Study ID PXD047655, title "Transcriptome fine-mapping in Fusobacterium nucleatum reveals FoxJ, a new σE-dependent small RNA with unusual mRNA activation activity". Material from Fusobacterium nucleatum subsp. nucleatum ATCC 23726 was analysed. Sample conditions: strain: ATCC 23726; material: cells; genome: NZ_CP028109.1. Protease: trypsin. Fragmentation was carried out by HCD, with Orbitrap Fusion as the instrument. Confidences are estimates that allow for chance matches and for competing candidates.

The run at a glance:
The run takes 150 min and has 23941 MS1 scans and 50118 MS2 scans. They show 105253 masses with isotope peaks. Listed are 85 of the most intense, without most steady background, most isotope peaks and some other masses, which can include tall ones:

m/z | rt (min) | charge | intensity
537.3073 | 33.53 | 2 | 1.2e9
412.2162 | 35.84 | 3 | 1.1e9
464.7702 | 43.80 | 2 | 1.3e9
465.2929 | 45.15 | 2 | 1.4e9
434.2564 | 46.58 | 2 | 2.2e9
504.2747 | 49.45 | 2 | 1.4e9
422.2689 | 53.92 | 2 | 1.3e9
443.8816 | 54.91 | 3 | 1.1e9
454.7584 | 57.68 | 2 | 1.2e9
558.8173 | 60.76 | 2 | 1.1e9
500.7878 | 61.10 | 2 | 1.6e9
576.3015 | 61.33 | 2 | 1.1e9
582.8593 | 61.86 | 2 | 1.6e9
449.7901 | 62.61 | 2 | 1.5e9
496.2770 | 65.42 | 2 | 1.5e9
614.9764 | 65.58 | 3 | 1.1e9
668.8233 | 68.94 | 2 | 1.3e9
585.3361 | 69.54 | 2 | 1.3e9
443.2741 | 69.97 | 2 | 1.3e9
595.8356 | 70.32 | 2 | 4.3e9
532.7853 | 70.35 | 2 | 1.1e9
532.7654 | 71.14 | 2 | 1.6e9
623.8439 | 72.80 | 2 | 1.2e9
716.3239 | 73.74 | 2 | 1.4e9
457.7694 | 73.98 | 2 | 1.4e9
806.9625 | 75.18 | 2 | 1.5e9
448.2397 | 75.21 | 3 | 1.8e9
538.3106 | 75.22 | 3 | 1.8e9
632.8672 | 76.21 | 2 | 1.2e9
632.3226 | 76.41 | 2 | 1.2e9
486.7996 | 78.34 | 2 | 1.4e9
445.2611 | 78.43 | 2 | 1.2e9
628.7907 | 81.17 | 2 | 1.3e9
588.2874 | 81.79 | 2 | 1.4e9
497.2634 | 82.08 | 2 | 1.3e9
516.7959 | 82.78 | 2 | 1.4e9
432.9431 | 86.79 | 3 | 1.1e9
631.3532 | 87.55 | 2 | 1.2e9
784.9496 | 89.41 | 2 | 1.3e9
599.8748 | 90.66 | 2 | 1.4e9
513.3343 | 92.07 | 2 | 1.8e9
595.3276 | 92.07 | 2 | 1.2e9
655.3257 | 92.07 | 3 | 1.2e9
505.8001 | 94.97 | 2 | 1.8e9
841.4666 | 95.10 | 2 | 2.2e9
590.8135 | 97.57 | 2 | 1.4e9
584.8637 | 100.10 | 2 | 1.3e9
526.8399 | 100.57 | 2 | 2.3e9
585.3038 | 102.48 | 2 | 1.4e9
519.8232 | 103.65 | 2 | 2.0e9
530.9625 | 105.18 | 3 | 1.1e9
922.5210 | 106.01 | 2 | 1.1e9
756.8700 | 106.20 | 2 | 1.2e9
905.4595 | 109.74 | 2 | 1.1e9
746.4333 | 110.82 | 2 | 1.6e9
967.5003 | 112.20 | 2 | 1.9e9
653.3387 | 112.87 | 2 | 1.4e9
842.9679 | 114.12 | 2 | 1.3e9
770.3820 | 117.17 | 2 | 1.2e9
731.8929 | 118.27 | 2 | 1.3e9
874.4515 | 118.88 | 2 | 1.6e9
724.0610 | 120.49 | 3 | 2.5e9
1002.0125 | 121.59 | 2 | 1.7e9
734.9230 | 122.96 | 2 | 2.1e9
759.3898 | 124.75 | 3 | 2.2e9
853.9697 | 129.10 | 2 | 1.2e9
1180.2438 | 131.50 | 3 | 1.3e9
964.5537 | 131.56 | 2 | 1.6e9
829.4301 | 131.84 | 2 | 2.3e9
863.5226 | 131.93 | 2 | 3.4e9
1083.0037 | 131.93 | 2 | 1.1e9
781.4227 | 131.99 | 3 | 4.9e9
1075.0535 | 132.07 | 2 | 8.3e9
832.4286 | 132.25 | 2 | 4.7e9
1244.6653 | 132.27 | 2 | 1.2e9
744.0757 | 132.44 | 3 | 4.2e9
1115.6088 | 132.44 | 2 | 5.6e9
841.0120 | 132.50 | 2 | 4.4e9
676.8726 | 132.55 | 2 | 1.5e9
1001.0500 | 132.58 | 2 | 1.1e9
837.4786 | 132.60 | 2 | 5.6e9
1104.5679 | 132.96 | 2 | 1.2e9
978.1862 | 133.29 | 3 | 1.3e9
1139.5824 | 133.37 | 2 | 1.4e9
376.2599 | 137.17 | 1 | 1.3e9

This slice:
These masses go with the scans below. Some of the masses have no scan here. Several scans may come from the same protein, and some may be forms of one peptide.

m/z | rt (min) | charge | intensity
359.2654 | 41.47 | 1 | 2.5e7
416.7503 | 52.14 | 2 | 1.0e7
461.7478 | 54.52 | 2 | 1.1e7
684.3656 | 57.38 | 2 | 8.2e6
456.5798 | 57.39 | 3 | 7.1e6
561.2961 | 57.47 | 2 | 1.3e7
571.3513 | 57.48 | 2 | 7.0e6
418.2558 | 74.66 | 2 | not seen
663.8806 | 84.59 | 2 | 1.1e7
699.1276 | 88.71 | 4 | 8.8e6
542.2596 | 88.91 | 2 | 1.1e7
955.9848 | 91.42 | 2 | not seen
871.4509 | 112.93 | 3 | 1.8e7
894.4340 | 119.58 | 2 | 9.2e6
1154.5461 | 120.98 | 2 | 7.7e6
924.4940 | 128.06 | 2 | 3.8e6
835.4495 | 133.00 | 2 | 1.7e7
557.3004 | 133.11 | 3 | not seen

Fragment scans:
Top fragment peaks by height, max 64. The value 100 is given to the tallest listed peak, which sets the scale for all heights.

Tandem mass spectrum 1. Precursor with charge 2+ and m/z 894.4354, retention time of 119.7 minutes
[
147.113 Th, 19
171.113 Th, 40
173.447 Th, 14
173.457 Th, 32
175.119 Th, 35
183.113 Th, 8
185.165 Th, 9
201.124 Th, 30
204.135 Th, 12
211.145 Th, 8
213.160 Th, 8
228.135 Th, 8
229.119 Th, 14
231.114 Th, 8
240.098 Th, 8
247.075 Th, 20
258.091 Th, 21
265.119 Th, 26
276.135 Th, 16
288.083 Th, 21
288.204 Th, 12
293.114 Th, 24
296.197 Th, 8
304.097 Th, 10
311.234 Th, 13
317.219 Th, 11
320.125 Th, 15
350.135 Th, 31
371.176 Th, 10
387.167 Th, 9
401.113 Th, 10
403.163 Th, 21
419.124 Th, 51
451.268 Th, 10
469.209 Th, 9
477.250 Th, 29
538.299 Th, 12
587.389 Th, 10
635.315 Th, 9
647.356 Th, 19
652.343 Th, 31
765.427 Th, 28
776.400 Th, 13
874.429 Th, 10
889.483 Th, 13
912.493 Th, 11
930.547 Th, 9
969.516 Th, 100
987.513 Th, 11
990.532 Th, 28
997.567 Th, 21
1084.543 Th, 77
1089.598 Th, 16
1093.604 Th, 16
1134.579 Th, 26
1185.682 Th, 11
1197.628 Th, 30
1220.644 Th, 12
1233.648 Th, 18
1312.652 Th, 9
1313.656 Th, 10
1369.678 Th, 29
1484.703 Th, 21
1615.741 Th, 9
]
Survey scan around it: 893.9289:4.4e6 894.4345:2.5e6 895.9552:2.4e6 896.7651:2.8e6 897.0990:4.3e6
Peak annotations:
* 147.113 = y1 +K
* 204.135 = y2 +G
* 317.219 = y3 +L
* 477.250 = y4 +C(+57.02)
* 647.356 = y6 +GL
* 776.400 = y7 +E
* 889.483 = y8 +L
* 990.532 = y9 +T
* 1089.598 = y10 +V
* 1220.644 = y11 +M
* 293.114 = b2 +YE
* 350.135 = b3 +G
* 265.119 = a2
* 276.135 = internal GFA
Interpretation: YEGFAMVTLEGLC(+57.02)LGK
Match probability: 0.90
Further peaks fit a co-eluting peptide: AVMDGDIDGFINSYLR [z=2] - b2 171.113, y1 175.119, y2 288.204, y3 451.268, y4 538.299, y5 652.343, y6 765.427, y7 912.493, y8 969.516, y9 1084.543, y10 1197.628, y11 1312.652, y12 1369.678, y13 1484.703, y14 1615.741

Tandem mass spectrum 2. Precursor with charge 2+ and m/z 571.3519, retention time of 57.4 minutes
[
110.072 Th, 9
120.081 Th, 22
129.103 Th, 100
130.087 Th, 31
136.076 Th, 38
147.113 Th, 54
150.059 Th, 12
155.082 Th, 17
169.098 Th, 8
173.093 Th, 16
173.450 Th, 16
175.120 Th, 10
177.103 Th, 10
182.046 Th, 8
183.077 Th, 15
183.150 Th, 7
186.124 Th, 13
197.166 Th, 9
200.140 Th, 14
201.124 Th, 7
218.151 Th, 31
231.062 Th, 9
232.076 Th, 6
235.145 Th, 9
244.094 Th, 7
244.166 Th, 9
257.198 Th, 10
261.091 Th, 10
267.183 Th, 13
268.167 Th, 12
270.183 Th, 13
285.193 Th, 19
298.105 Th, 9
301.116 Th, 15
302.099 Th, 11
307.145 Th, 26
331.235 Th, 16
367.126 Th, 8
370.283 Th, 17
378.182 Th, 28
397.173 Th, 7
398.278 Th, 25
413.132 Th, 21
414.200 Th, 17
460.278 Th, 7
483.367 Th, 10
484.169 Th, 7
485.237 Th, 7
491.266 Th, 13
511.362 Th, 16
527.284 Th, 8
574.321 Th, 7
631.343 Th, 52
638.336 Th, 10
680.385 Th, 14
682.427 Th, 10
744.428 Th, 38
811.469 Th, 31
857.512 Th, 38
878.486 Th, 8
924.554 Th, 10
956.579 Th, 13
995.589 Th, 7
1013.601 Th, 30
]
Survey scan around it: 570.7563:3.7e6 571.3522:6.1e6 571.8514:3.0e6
Peak annotations:
* 147.113 = y1 +K
* 218.151 = y2 +A
* 331.235 = y3 +L
* 460.278 = y4 +E
* 574.321 = y5 +N
* 631.343 = y6 +G
* 744.428 = y7 +I
* 857.512 = y8 +L
* 956.579 = y9 +V
* 1013.601 = y10 +G
* 186.124 = b2 +KG
* 285.193 = b3 +V
* 398.278 = b4 +L
* 511.362 = b5 +I
* 682.427 = b7 +GN
* 811.469 = b8 +E
* 924.554 = b9 +L
* 995.589 = b10 +A
* 129.103 = y1-H2O
* 130.087 = y1-NH3
* 200.140 = y2-H2O
* 201.124 = y2-NH3
* 169.098 = b2-NH3
* 267.183 = b3-H2O
* 268.167 = b3-NH3
* 257.198 = a3
* 370.283 = a4
* 483.367 = a5
* 244.094 = internal NE
* 270.183 = internal GVL
* 301.116 = internal GNE
* 414.200 = internal IGNE
Interpretation: KGVLIGNELAK
Match probability: 0.99

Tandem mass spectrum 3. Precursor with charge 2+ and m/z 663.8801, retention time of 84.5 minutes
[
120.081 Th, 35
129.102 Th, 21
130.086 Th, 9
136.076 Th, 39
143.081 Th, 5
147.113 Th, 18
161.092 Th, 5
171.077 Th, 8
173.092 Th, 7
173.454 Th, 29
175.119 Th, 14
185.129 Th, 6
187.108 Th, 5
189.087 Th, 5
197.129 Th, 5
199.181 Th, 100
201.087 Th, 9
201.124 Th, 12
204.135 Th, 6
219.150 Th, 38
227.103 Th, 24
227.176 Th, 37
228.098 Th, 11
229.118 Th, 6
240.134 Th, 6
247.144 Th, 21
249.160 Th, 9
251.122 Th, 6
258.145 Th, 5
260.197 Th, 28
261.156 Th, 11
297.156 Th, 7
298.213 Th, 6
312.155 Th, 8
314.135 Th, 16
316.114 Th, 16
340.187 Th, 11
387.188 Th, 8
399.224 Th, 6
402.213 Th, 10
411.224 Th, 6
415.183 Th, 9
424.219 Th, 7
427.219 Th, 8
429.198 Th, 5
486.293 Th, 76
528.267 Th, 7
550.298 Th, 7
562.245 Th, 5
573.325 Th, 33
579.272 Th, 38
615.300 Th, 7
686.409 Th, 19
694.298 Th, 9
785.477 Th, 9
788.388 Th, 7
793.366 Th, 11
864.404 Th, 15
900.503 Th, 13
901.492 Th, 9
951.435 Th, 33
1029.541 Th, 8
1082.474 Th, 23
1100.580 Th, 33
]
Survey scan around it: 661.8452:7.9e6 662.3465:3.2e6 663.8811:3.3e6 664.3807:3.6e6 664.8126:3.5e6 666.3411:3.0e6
Peak annotations:
* 147.113 = y1 +K
* 260.197 = y2 +I
* 486.293 = y4 +PE
* 573.325 = y5 +S
* 686.409 = y6 +L
* 785.477 = y7 +V
* 900.503 = y8 +D
* 1029.541 = y9 +E
* 1100.580 = y10 +A
* 227.176 = b2 +II
* 298.213 = b3 +A
* 129.102 = y1-H2O
* 130.086 = y1-NH3
* 199.181 = a2
* 314.135 = internal SPE
* 316.114 = internal AED
* 340.187 = internal PEI
* 415.183 = internal AEDV
* 427.219 = internal LSPE
* 429.198 = internal IAED
Interpretation: IIAEDVLSPEIK
Match probability: 0.99
Further peaks fit a co-eluting peptide: VFMSAVDC(+57.02)PFR [z=2] - y1 175.119, b2 247.144, y4 579.272, y5 694.298, y6 793.366, y7 864.404, y8 951.435, y9 1082.474

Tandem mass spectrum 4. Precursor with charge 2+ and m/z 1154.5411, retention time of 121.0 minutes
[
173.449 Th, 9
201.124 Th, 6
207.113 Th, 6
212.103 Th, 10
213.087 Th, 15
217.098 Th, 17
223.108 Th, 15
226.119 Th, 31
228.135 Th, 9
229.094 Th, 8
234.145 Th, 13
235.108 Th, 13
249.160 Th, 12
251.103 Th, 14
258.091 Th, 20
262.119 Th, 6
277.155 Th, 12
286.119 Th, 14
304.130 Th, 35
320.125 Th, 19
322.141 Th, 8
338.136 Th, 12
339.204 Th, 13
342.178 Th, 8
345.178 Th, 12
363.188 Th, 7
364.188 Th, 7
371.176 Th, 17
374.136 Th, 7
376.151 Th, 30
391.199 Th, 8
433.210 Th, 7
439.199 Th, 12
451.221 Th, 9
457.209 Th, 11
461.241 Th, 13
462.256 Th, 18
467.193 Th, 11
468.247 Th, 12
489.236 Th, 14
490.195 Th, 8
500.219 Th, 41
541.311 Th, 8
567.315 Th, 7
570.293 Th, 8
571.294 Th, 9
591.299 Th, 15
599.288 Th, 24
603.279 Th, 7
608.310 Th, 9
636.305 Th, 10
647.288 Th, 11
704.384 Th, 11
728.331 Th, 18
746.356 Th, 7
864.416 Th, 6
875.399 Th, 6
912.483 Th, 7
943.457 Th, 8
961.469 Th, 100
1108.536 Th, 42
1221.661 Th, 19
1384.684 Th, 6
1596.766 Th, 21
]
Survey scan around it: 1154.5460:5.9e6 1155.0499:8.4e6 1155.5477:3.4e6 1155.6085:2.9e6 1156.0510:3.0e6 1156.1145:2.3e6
Peak annotations:
* 234.145 = y2 +SK
* 363.188 = y3 +E
* 462.256 = y4 +V
* 591.299 = y5 +E
* 704.384 = y6 +L
* 864.416 = y7 +C(+57.02)
* 961.469 = y8 +P
* 1108.536 = y9 +F
* 1384.684 = y11 +YI
* 1596.766 = y13 +PD
* 235.108 = b2 +FS
* 322.141 = b3 +S
* 345.178 = y3-H2O
* 943.457 = y8-H2O
* 217.098 = b2-H2O
* 304.130 = b3-H2O
* 467.193 = b4-H2O
* 207.113 = a2
* 320.125 = internal SSY-H2O
* 338.136 = internal SSY
* 364.188 = internal SYL
* 371.176 = internal PC(+57.02)L
* 376.151 = internal PDY
* 391.199 = internal YLN
* 451.221 = internal SSYL
* 489.236 = internal PDYI
* 490.195 = internal NPDY
* 500.219 = internal PC(+57.02)LE
* 599.288 = internal PC(+57.02)LEV
* 636.305 = internal PDYIF
* 728.331 = internal PC(+57.02)LEVE
Interpretation: FSSYLNPDYIFPC(+57.02)LEVESK
Match probability: 0.99

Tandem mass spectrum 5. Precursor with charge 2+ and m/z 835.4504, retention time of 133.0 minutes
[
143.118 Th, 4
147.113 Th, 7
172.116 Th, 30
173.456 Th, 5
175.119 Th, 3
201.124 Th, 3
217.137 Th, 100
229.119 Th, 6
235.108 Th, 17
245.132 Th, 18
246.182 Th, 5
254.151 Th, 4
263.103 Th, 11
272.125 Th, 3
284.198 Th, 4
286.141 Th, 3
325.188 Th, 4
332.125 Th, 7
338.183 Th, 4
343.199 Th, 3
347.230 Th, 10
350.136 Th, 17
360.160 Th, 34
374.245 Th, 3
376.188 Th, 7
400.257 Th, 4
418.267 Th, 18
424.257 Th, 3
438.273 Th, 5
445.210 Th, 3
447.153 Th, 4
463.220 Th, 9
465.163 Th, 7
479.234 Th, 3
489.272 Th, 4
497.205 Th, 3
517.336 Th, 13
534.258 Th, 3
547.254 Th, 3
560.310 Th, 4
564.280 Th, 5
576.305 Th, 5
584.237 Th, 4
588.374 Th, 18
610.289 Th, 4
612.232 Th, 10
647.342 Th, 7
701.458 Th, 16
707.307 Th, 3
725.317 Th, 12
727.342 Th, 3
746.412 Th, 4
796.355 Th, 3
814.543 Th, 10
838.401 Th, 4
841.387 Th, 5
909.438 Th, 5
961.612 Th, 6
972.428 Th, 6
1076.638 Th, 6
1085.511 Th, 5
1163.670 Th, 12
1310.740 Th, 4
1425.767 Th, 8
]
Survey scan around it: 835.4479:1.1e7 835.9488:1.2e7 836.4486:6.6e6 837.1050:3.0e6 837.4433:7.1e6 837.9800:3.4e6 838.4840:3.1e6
Peak annotations:
* 147.113 = y1 +K
* 246.182 = y2 +V
* 347.230 = y3 +T
* 418.267 = y4 +A
* 517.336 = y5 +V
* 588.374 = y6 +A
* 701.458 = y7 +I
* 814.543 = y8 +I
* 961.612 = y9 +F
* 1076.638 = y10 +D
* 1163.670 = y11 +S
* 1310.740 = y12 +F
* 1425.767 = y13 +D
* 245.132 = b2 +MI
* 360.160 = b3 +D
* 400.257 = y4-H2O
* 217.137 = a2
* 201.124 = internal TV
* 229.119 = internal ID
* 235.108 = internal FS
* 263.103 = internal DF
* 284.198 = internal IAV
* 332.125 = internal DFS-H2O
* 343.199 = internal AVAT
* 350.136 = internal DFS
* 374.245 = internal FII
* 376.188 = internal IDF
* 463.220 = internal IDFS
* 465.163 = internal DFSD
* 489.272 = internal DFII
* 497.205 = internal FSDF
Interpretation: MIDFSDFIIAVATVK
Match probability: 0.99

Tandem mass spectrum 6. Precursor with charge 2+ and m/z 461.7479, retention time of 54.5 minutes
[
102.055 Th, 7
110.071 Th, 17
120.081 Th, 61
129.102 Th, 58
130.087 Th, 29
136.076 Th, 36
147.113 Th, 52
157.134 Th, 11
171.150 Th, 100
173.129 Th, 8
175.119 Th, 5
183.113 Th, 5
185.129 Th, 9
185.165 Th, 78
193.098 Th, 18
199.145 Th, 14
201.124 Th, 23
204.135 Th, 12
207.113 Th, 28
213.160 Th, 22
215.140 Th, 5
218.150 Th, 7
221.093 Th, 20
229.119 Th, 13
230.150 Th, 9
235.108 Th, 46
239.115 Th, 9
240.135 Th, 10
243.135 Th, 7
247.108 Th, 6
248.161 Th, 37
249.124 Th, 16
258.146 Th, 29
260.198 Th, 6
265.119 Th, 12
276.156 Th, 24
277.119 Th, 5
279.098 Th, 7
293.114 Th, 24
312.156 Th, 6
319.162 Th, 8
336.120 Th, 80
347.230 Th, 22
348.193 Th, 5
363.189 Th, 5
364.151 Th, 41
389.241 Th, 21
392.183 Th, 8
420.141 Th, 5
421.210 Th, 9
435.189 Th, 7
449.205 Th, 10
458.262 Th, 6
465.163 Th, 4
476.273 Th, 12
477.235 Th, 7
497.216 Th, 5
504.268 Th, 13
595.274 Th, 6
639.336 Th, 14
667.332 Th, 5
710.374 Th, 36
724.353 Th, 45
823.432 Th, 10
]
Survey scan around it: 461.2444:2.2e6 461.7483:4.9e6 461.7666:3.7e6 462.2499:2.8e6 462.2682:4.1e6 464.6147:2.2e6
Peak annotations:
* 147.113 = y1 +K
* 276.156 = y2 +E
* 389.241 = y3 +L
* 504.268 = y4 +D
* 667.332 = y5 +Y
* 724.353 = y6 +G
* 199.145 = b2 +VV
* 129.102 = y1-H2O
* 130.087 = y1-NH3
* 258.146 = y2-H2O
* 171.150 = a2
* 336.120 = internal GYD
* 392.183 = internal YDL
* 435.189 = internal VGYD
* 449.205 = internal GYDL
* 102.055 = immonium E
* 136.076 = immonium Y
Interpretation: VVGYDLEK
Match probability: 0.99
Further peaks fit a co-eluting peptide: VLAYEVTK [z=2] - b2 213.160, y2 248.161, y3 347.230, y4 476.273, y5 639.336, y6 710.374

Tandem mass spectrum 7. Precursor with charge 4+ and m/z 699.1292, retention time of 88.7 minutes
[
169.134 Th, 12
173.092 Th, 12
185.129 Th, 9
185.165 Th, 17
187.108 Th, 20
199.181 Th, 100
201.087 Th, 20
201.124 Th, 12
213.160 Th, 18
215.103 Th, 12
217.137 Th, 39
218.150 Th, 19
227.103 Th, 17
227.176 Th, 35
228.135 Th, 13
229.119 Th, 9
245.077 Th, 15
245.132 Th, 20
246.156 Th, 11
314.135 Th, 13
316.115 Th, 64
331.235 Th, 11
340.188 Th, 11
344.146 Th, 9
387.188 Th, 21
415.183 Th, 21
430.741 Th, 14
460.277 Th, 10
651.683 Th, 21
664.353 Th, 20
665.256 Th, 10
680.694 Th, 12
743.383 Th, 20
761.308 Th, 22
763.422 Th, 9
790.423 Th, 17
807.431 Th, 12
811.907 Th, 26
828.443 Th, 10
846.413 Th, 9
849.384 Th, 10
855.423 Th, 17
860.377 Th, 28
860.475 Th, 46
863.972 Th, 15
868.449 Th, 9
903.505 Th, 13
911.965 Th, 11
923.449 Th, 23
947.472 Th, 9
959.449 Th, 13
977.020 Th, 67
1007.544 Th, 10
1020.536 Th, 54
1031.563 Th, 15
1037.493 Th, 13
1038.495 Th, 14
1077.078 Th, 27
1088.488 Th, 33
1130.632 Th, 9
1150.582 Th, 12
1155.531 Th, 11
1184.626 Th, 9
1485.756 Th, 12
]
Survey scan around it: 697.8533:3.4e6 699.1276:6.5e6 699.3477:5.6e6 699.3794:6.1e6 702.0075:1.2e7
Peak annotations:
* 218.150 = y2 +AK
* 331.235 = y3 +I
* 460.277 = y4 +E
* 1485.756 = y13
* 743.383 = y13²⁺
* 807.431 = y14²⁺ +K
* 863.972 = y15²⁺ +I
* 977.020 = y17²⁺ +PE
* 651.683 = y17³⁺
* 1020.536 = y18²⁺ +S
* 680.694 = y18³⁺
* 1077.078 = y19²⁺ +L
* 227.176 = b2 +II
* 664.353 = b18³⁺
* 201.124 = y2-NH3
* 199.181 = a2
* 314.135 = internal SPE
* 316.115 = internal AED
* 340.188 = internal PEI
* 344.146 = internal EDV
* 415.183 = internal AEDV
Interpretation: IIAEDVLSPEIKPARENDTLEEIAK
Match probability: 0.90
Further peaks fit a co-eluting peptide: SDDRTGEVVEFPVTLDTSK [z=3] - b7 761.308, y7 763.422, b8 860.377, y8 860.475, b9 959.449, y9 1007.544, b10 1088.488

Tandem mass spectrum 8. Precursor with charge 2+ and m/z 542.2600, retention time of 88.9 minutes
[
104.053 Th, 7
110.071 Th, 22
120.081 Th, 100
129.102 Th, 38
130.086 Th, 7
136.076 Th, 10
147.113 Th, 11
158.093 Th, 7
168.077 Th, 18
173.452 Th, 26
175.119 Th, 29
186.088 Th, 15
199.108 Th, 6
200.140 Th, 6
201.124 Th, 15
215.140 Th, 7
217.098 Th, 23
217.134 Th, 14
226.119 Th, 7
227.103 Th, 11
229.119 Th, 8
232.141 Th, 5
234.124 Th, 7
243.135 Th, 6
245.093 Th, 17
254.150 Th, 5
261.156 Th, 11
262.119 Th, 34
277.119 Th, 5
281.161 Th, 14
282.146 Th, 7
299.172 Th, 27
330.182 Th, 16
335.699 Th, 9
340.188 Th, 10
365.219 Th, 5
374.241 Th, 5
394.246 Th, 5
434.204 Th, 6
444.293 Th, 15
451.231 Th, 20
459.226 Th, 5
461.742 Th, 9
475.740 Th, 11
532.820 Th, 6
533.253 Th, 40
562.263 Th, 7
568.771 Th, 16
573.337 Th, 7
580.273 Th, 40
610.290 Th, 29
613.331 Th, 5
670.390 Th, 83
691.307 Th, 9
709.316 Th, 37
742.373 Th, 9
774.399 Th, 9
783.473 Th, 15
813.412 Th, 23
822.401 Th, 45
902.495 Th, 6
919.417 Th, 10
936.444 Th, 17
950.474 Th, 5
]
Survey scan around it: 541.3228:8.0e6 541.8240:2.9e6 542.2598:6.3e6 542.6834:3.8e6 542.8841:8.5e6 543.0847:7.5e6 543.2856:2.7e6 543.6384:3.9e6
Peak annotations:
* 175.119 = y1 +R
* 451.231 = y3 +FE
* 580.273 = y4 +E
* 709.316 = y5 +E
* 822.401 = y6 +L
* 936.444 = y7 +N
* 262.119 = b2 +FN
* 158.093 = y1-NH3
* 434.204 = y3-NH3
* 562.263 = y4-H2O
* 691.307 = y5-H2O
* 919.417 = y7-NH3
* 245.093 = b2-NH3
* 234.124 = a2
* 533.253 = p-H2O²⁺
* 215.140 = internal LE-CO
* 243.135 = internal LE
* 277.119 = internal EF
* 120.081 = immonium F
Interpretation: FNLEEFER
Match probability: 0.99
Further peaks fit a co-eluting peptide: DIIRDEAHDATLNVPFKGDIDLNK [z=5] - y1 147.113, b2 229.119, y2 261.156, y3 374.241, b5 613.331, b6 742.373, y7 774.399, b7 813.412, y8 902.495, b8 950.474

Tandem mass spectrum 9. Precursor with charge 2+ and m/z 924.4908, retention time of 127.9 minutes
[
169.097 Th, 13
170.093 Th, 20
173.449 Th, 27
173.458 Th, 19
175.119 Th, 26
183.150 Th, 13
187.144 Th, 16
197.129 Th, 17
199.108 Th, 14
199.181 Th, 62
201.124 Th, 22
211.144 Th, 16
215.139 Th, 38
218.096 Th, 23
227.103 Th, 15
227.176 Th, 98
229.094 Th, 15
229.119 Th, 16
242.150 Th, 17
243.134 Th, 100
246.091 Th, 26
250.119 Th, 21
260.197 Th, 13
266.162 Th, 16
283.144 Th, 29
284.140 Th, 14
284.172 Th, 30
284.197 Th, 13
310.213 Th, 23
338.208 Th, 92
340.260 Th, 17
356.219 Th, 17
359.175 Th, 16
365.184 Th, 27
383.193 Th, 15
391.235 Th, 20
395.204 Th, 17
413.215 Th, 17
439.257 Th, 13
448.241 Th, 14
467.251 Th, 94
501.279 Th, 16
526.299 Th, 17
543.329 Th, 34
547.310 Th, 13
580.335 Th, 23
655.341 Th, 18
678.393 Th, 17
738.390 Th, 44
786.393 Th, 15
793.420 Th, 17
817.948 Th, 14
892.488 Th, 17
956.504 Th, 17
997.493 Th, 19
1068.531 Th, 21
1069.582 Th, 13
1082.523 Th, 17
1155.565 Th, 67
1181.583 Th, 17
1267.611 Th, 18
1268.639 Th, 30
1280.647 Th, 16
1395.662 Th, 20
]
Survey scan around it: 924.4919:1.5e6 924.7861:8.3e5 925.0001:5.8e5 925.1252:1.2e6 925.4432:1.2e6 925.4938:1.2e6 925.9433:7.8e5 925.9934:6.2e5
Peak annotations:
* 284.172 = y2 +HK
* 413.215 = y3 +E
* 526.299 = y4 +I
* 655.341 = y5 +E
* 997.493 = y8 +NDI
* 1068.531 = y9 +A
* 1155.565 = y10 +S
* 1268.639 = y11 +L
* 338.208 = b3 +(-17.03)-QIL
* 467.251 = b4 +E
* 580.335 = b5 +L
* 266.162 = y2-H2O
* 395.204 = y3-H2O
* 197.129 = a2
* 310.213 = a3
* 439.257 = a4
* 356.219 = internal ILE
Interpretation: (-17.03)-QILELLSANDIEIEHK
Match probability: 0.99
Further peaks fit a co-eluting peptide: ILILGASFEDELVEATK [z=2] - b2 227.176, b3 340.260, y4 448.241, y5 547.310, y11 1267.611, y13 1395.662

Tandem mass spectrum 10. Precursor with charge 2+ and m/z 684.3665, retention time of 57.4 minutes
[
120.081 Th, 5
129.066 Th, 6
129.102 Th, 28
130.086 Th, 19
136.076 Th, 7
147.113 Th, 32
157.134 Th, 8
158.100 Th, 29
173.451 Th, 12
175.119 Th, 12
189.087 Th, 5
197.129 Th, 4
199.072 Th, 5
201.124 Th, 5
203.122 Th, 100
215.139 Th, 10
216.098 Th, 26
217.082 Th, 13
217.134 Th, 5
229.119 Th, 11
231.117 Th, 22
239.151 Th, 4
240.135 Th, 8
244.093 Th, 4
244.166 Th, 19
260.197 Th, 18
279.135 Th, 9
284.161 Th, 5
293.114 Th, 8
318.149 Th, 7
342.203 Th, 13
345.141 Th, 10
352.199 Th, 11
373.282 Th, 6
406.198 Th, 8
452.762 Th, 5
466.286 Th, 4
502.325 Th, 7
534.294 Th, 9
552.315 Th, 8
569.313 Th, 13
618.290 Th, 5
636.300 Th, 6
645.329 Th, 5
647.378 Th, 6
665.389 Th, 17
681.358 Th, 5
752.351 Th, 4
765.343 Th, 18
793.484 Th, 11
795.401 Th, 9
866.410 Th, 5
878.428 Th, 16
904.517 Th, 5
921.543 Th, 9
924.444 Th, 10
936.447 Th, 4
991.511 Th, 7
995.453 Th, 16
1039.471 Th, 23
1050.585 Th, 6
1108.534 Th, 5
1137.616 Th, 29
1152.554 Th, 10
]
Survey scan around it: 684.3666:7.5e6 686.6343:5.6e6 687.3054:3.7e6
Peak annotations:
* 147.113 = y1 +K
* 260.197 = y2 +I
* 373.282 = y3 +I
* 502.325 = y4 +E
* 665.389 = y5 +Y
* 793.484 = y6 +K
* 921.543 = y7 +Q
* 1050.585 = y8 +E
* 1137.616 = y9 +S
* 569.313 = y9²⁺
* 231.117 = b2 +MV
* 318.149 = b3 +S
* 866.410 = b7
* 995.453 = b8 +E
* 1108.534 = b9 +I
* 129.102 = y1-H2O
* 130.086 = y1-NH3
* 647.378 = y5-H2O
* 904.517 = y7-NH3
* 452.762 = y7-NH3²⁺
* 203.122 = a2
* 189.087 = internal SE-CO
* 199.072 = internal SE-H2O
* 217.082 = internal SE
* 293.114 = internal YE
* 345.141 = internal SEQ
* 406.198 = internal YEI
* 534.294 = internal KYEI
* 136.076 = immonium Y
Interpretation: MVSEQKYEIIK
Match probability: 0.99
Further peaks fit a co-eluting peptide: TNIDENETYIR [z=2] - y1 175.119, b2 216.098, y4 552.315, y5 681.358, y6 795.401, y7 924.444, y8 1039.471, y9 1152.554

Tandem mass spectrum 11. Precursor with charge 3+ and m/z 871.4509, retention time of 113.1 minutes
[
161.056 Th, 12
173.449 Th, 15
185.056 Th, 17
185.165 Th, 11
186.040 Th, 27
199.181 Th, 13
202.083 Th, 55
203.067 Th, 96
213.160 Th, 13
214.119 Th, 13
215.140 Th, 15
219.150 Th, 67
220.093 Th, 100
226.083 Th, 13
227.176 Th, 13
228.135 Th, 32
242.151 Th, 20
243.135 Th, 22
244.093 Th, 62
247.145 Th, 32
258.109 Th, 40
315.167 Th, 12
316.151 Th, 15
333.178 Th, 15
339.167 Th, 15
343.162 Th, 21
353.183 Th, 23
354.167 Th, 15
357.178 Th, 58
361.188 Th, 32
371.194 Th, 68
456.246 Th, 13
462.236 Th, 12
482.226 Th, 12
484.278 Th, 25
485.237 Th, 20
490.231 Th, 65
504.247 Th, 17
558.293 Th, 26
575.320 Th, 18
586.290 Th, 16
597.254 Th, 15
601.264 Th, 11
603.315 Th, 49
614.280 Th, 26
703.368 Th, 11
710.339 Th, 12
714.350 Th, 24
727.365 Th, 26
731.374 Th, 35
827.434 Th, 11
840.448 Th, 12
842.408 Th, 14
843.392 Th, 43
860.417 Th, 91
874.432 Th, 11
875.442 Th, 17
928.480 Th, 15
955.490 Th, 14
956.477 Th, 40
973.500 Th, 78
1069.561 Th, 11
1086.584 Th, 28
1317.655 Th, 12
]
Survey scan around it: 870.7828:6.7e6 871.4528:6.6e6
Peak annotations: -
Interpretation: no reliable match

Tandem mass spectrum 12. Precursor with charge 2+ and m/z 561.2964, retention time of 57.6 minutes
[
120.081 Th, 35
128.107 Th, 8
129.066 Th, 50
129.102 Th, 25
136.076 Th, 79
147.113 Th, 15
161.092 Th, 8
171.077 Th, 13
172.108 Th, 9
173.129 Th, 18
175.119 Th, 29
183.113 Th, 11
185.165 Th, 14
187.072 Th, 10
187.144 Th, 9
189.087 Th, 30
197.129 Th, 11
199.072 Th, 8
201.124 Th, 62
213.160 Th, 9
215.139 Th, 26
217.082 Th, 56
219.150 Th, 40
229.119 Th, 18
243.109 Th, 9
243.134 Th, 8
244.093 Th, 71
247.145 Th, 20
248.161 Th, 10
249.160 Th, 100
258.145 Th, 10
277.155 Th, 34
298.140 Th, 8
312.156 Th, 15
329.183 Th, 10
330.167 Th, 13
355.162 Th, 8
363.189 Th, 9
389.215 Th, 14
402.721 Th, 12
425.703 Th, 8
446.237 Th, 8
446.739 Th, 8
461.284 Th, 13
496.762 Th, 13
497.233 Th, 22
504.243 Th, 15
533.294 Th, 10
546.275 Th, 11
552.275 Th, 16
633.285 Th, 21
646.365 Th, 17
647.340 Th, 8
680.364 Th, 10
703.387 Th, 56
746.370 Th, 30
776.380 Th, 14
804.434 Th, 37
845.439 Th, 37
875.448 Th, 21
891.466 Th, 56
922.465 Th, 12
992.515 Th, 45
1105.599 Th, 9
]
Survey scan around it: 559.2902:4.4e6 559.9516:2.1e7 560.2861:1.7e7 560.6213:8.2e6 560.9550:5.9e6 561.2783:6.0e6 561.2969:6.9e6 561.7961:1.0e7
Peak annotations:
* 147.113 = y1 +K
* 389.215 = y3 +NQ
* 504.243 = y4 +D
* 633.285 = y5 +E
* 746.370 = y6 +L
* 845.439 = y7 +V
* 277.155 = b2 +YI
* 129.102 = y1-H2O
* 258.145 = y2-NH3
* 249.160 = a2
* 136.076 = immonium Y
Interpretation: YIVLEDNQK
Match probability: 0.99
Further peaks fit a co-eluting peptide: GADLSELTSTGGQSAKR [z=3] - b2 129.066, y1 175.119, b3 244.093, y4 461.284, y6 646.365, y7 703.387, y8 804.434, y9 891.466, y10 992.515, y11 1105.599

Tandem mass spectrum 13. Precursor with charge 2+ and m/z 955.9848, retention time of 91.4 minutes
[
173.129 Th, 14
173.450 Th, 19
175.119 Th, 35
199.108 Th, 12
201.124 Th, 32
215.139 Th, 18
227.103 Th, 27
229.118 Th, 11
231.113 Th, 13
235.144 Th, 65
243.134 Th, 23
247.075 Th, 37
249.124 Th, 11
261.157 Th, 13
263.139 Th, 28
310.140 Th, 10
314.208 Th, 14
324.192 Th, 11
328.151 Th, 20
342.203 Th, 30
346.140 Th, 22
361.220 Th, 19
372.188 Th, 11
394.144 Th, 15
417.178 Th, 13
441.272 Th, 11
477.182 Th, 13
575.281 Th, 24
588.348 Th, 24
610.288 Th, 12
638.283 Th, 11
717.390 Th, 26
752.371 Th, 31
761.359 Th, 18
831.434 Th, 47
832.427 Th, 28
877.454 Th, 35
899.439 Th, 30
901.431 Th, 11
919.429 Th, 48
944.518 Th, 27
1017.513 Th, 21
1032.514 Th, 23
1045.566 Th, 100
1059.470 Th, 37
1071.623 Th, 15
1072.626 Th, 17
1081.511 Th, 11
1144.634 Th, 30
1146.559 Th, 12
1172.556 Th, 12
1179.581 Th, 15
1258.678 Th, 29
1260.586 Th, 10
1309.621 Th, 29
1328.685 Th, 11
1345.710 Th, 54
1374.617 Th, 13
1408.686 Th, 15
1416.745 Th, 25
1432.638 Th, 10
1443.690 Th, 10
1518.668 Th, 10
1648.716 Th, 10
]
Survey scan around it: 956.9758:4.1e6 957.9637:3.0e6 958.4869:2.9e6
Peak annotations:
* 261.157 = y2 +NK
* 575.281 = y5 +GEQ
* 761.359 = y6 +W
* 919.429 = y8 +GT
* 1032.514 = y9 +I
* 1179.581 = y10 +F
* 1443.690 = y12 +TY
* 372.188 = y3-NH3
Interpretation: KLPETYFIGTWGEQNK
Match probability: 0.85
Further peaks fit a co-eluting peptide: MDFTASNVTINENISVR [z=2] - y1 175.119, b2 247.075, y3 361.220, b3 394.144, y5 588.348, y6 717.390, y7 831.434, y8 944.518, y9 1045.566, y10 1144.634, y11 1258.678, y12 1345.710, y13 1416.745

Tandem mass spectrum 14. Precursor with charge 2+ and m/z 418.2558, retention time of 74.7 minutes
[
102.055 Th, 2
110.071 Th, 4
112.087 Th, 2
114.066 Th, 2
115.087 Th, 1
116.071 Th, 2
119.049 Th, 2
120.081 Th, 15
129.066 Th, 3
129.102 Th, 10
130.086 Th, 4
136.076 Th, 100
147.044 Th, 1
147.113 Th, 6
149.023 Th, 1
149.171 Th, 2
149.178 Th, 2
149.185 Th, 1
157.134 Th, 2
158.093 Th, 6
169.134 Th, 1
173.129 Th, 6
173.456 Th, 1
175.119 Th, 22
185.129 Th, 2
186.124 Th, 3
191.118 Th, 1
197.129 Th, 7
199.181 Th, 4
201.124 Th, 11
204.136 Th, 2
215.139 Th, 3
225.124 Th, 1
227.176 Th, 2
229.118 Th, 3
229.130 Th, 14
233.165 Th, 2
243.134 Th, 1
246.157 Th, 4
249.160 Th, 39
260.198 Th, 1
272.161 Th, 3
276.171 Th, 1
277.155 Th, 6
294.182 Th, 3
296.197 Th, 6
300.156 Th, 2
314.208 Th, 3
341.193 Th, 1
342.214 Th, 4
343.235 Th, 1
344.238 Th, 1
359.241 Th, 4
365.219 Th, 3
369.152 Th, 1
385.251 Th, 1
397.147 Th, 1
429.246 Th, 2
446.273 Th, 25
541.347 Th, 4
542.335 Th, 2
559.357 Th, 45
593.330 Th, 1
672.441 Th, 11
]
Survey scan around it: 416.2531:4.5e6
Peak annotations:
* 175.119 = y1 +R
* 246.157 = y2 +A
* 359.241 = y3 +I
* 446.273 = y4 +S
* 559.357 = y5 +L
* 672.441 = y6 +L
* 277.155 = b2 +YL
* 158.093 = y1-NH3
* 229.130 = y2-NH3
* 342.214 = y3-NH3
* 429.246 = y4-NH3
* 541.347 = y5-H2O
* 542.335 = y5-NH3
* 249.160 = a2
* 157.134 = internal IA-CO
* 173.129 = internal LS-CO
* 185.129 = internal IA
* 199.181 = internal LL-CO
* 201.124 = internal LS
* 227.176 = internal LL
* 272.161 = internal SIA
* 296.197 = internal LLS-H2O
* 314.208 = internal LLS
* 112.087 = immonium R-NH3
* 136.076 = immonium Y
Interpretation: YLLSIAR
Match probability: 0.99

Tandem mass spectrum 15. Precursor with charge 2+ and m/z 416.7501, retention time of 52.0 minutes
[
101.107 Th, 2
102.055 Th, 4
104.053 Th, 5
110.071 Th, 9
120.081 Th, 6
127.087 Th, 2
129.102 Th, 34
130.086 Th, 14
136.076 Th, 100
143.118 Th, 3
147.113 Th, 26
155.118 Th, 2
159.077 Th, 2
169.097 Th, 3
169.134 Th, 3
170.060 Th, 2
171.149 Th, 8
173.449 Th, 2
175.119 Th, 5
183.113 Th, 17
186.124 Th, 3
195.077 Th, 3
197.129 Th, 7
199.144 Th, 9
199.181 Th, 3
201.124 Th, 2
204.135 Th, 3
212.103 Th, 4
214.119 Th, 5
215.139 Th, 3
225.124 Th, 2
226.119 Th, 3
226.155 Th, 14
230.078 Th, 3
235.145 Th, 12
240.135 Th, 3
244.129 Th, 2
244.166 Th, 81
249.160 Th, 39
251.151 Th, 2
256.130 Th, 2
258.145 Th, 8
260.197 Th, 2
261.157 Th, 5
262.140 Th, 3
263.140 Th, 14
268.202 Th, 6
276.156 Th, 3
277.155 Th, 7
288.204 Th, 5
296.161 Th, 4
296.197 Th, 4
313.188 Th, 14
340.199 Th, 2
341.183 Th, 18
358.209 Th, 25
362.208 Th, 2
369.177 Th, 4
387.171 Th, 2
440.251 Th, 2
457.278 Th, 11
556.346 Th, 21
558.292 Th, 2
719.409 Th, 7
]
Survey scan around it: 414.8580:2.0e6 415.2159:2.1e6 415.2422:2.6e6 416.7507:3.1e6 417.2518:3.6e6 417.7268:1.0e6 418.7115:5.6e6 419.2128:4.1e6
Peak annotations:
* 147.113 = y1 +K
* 244.166 = y2 +P
* 358.209 = y3 +N
* 457.278 = y4 +V
* 556.346 = y5 +V
* 719.409 = y6 +Y
* 277.155 = b2 +LY
* 129.102 = y1-H2O
* 130.086 = y1-NH3
* 226.155 = y2-H2O
* 340.199 = y3-H2O
* 341.183 = y3-NH3
* 440.251 = y4-NH3
* 249.160 = a2
* 171.149 = internal VV-CO
* 186.124 = internal VN-CO
* 199.144 = internal VV
* 212.103 = internal NP
* 214.119 = internal VN
* 235.145 = internal YV-CO
* 263.140 = internal YV
* 313.188 = internal VVN
* 362.208 = internal YVV
* 101.107 = immonium K
* 136.076 = immonium Y
Interpretation: LYVVNPK
Match probability: 0.99

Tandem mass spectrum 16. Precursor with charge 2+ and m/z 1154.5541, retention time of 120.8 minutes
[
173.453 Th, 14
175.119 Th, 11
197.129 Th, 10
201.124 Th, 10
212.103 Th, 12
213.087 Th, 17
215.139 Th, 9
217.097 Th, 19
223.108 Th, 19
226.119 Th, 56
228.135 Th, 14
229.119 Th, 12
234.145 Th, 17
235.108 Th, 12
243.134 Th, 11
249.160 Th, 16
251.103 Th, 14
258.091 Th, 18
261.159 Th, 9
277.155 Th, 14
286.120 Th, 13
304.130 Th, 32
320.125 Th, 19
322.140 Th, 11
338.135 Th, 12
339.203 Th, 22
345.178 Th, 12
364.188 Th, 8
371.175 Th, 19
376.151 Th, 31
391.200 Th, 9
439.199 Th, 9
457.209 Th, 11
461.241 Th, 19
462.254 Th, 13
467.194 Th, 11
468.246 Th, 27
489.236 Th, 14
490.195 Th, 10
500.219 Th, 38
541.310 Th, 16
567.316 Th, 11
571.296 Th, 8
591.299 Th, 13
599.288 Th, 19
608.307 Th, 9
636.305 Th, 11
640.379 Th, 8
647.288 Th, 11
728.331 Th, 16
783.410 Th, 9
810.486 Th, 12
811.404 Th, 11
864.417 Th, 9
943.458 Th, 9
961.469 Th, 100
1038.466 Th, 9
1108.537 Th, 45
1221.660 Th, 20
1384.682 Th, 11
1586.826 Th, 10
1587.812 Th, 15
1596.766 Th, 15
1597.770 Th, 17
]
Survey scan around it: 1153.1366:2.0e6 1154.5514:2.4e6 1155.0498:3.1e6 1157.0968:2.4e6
The same precursor as scan 4 and at about the same time. Recurring here: scan 4's y2, y4, y5, y7, y8, y9, y11 and y13.
Peak annotations:
* 234.145 = y2 +SK
* 462.254 = y4 +VE
* 591.299 = y5 +E
* 864.417 = y7 +C(+57.02)L
* 961.469 = y8 +P
* 1108.537 = y9 +F
* 1384.682 = y11 +YI
* 1596.766 = y13 +PD
* 235.108 = b2 +FS
* 322.140 = b3 +S
* 345.178 = y3-H2O
* 943.458 = y8-H2O
* 217.097 = b2-H2O
* 304.130 = b3-H2O
* 467.194 = b4-H2O
* 320.125 = internal SSY-H2O
* 338.135 = internal SSY
* 364.188 = internal SYL
* 371.175 = internal PC(+57.02)L
* 376.151 = internal PDY
* 391.200 = internal YLN
* 489.236 = internal PDYI
* 490.195 = internal NPDY
* 500.219 = internal PC(+57.02)LE
* 599.288 = internal PC(+57.02)LEV
* 636.305 = internal PDYIF
* 728.331 = internal PC(+57.02)LEVE
* 1597.770 = y13+i
Interpretation: FSSYLNPDYIFPC(+57.02)LEVESK
Match probability: 0.90

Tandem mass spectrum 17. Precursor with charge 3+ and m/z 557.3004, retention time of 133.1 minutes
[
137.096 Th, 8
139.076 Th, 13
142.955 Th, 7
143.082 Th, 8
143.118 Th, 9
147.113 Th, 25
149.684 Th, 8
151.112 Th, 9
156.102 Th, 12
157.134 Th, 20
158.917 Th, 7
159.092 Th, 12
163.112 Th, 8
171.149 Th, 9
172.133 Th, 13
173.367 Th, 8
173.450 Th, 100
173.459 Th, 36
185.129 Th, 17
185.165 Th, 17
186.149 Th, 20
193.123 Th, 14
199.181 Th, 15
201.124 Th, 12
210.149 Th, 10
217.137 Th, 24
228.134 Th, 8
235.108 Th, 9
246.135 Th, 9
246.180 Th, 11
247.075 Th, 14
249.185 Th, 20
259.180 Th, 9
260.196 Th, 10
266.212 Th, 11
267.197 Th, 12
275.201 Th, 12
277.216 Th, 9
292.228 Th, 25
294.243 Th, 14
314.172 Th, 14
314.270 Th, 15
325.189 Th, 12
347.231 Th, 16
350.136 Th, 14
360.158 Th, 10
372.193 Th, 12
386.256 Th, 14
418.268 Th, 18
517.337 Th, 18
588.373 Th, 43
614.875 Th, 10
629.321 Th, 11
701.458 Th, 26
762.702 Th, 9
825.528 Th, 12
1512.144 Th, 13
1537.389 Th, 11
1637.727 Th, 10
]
Same neutral mass as scan 5, in a different charge state and at about the same time. Recurring here: that scan's b3, y1, y2, y3, y4, y5, y6 and y7.
Peak annotations:
* 147.113 = y1 +K
* 246.180 = y2 +V
* 347.231 = y3 +T
* 418.268 = y4 +A
* 517.337 = y5 +V
* 588.373 = y6 +A
* 701.458 = y7 +I
* 360.158 = b3 +MID
* 201.124 = y4-NH3²⁺
* 217.137 = a2
* 350.136 = internal DFS
Interpretation: MIDFSDFIIAVATVK
Match probability: 0.98

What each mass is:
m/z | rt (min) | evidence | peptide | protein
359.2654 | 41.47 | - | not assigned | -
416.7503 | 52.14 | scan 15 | LYVVNPK | CBS domain protein (D5REZ8)
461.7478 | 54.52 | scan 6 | VVGYDLEK | lolE
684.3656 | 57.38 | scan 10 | MVSEQKYEIIK | CBS domain protein (D5REZ8)
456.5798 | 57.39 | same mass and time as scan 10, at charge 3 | MVSEQKYEIIK | CBS domain protein (D5REZ8)
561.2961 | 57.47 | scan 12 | YIVLEDNQK | Glycosyltransferase, group 1 family protein (D5RB39)
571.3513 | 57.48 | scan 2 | KGVLIGNELAK | lolE
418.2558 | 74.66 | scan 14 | YLLSIAR | Glycosyltransferase, group 1 family protein (D5RB39)
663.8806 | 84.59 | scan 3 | IIAEDVLSPEIK | CBS domain protein (D5REZ8)
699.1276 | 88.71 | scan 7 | IIAEDVLSPEIKPARENDTLEEIAK | CBS domain protein (D5REZ8)
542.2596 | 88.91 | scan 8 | FNLEEFER | Glycosyltransferase, group 1 family protein (D5RB39)
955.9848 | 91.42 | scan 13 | KLPETYFIGTWGEQNK | lolE
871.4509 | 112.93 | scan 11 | not assigned | -
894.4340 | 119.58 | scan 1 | YEGFAMVTLEGLC(+57.02)LGK | Glycosyltransferase, group 1 family protein (D5RB39)
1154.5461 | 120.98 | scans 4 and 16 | FSSYLNPDYIFPC(+57.02)LEVESK | CBS domain protein (D5REZ8)
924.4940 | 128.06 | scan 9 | (-17.03)-QILELLSANDIEIEHK | CBS domain protein (D5REZ8)
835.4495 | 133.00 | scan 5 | MIDFSDFIIAVATVK | CBS domain protein (D5REZ8)
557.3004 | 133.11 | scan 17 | MIDFSDFIIAVATVK | CBS domain protein (D5REZ8)

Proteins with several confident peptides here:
- Scans 1, 8, 12 and 14: 4 peptides of Glycosyltransferase, group 1 family protein (HMPREF0397_0424, D5RB39). These scans cover residues 217-223, 300-315, 349-357 and 361-368 of its 381 residues.
- Scans 2, 6 and 13: 3 peptides of Lipoprotein releasing system, transmembrane protein, LolC/E family (lolE, D5RAJ0). These scans cover residues 109-116, 138-148 and 228-243 of its 389 residues.
- Scans 3, 4, 5, 7, 9, 10, 15, 16 and 17: 7 peptides of CBS domain protein (HMPREF0397_1783, D5REZ8). These scans cover residues 3-21, 38-48, 72-86, 147-187 and 285-291 of its 311 residues.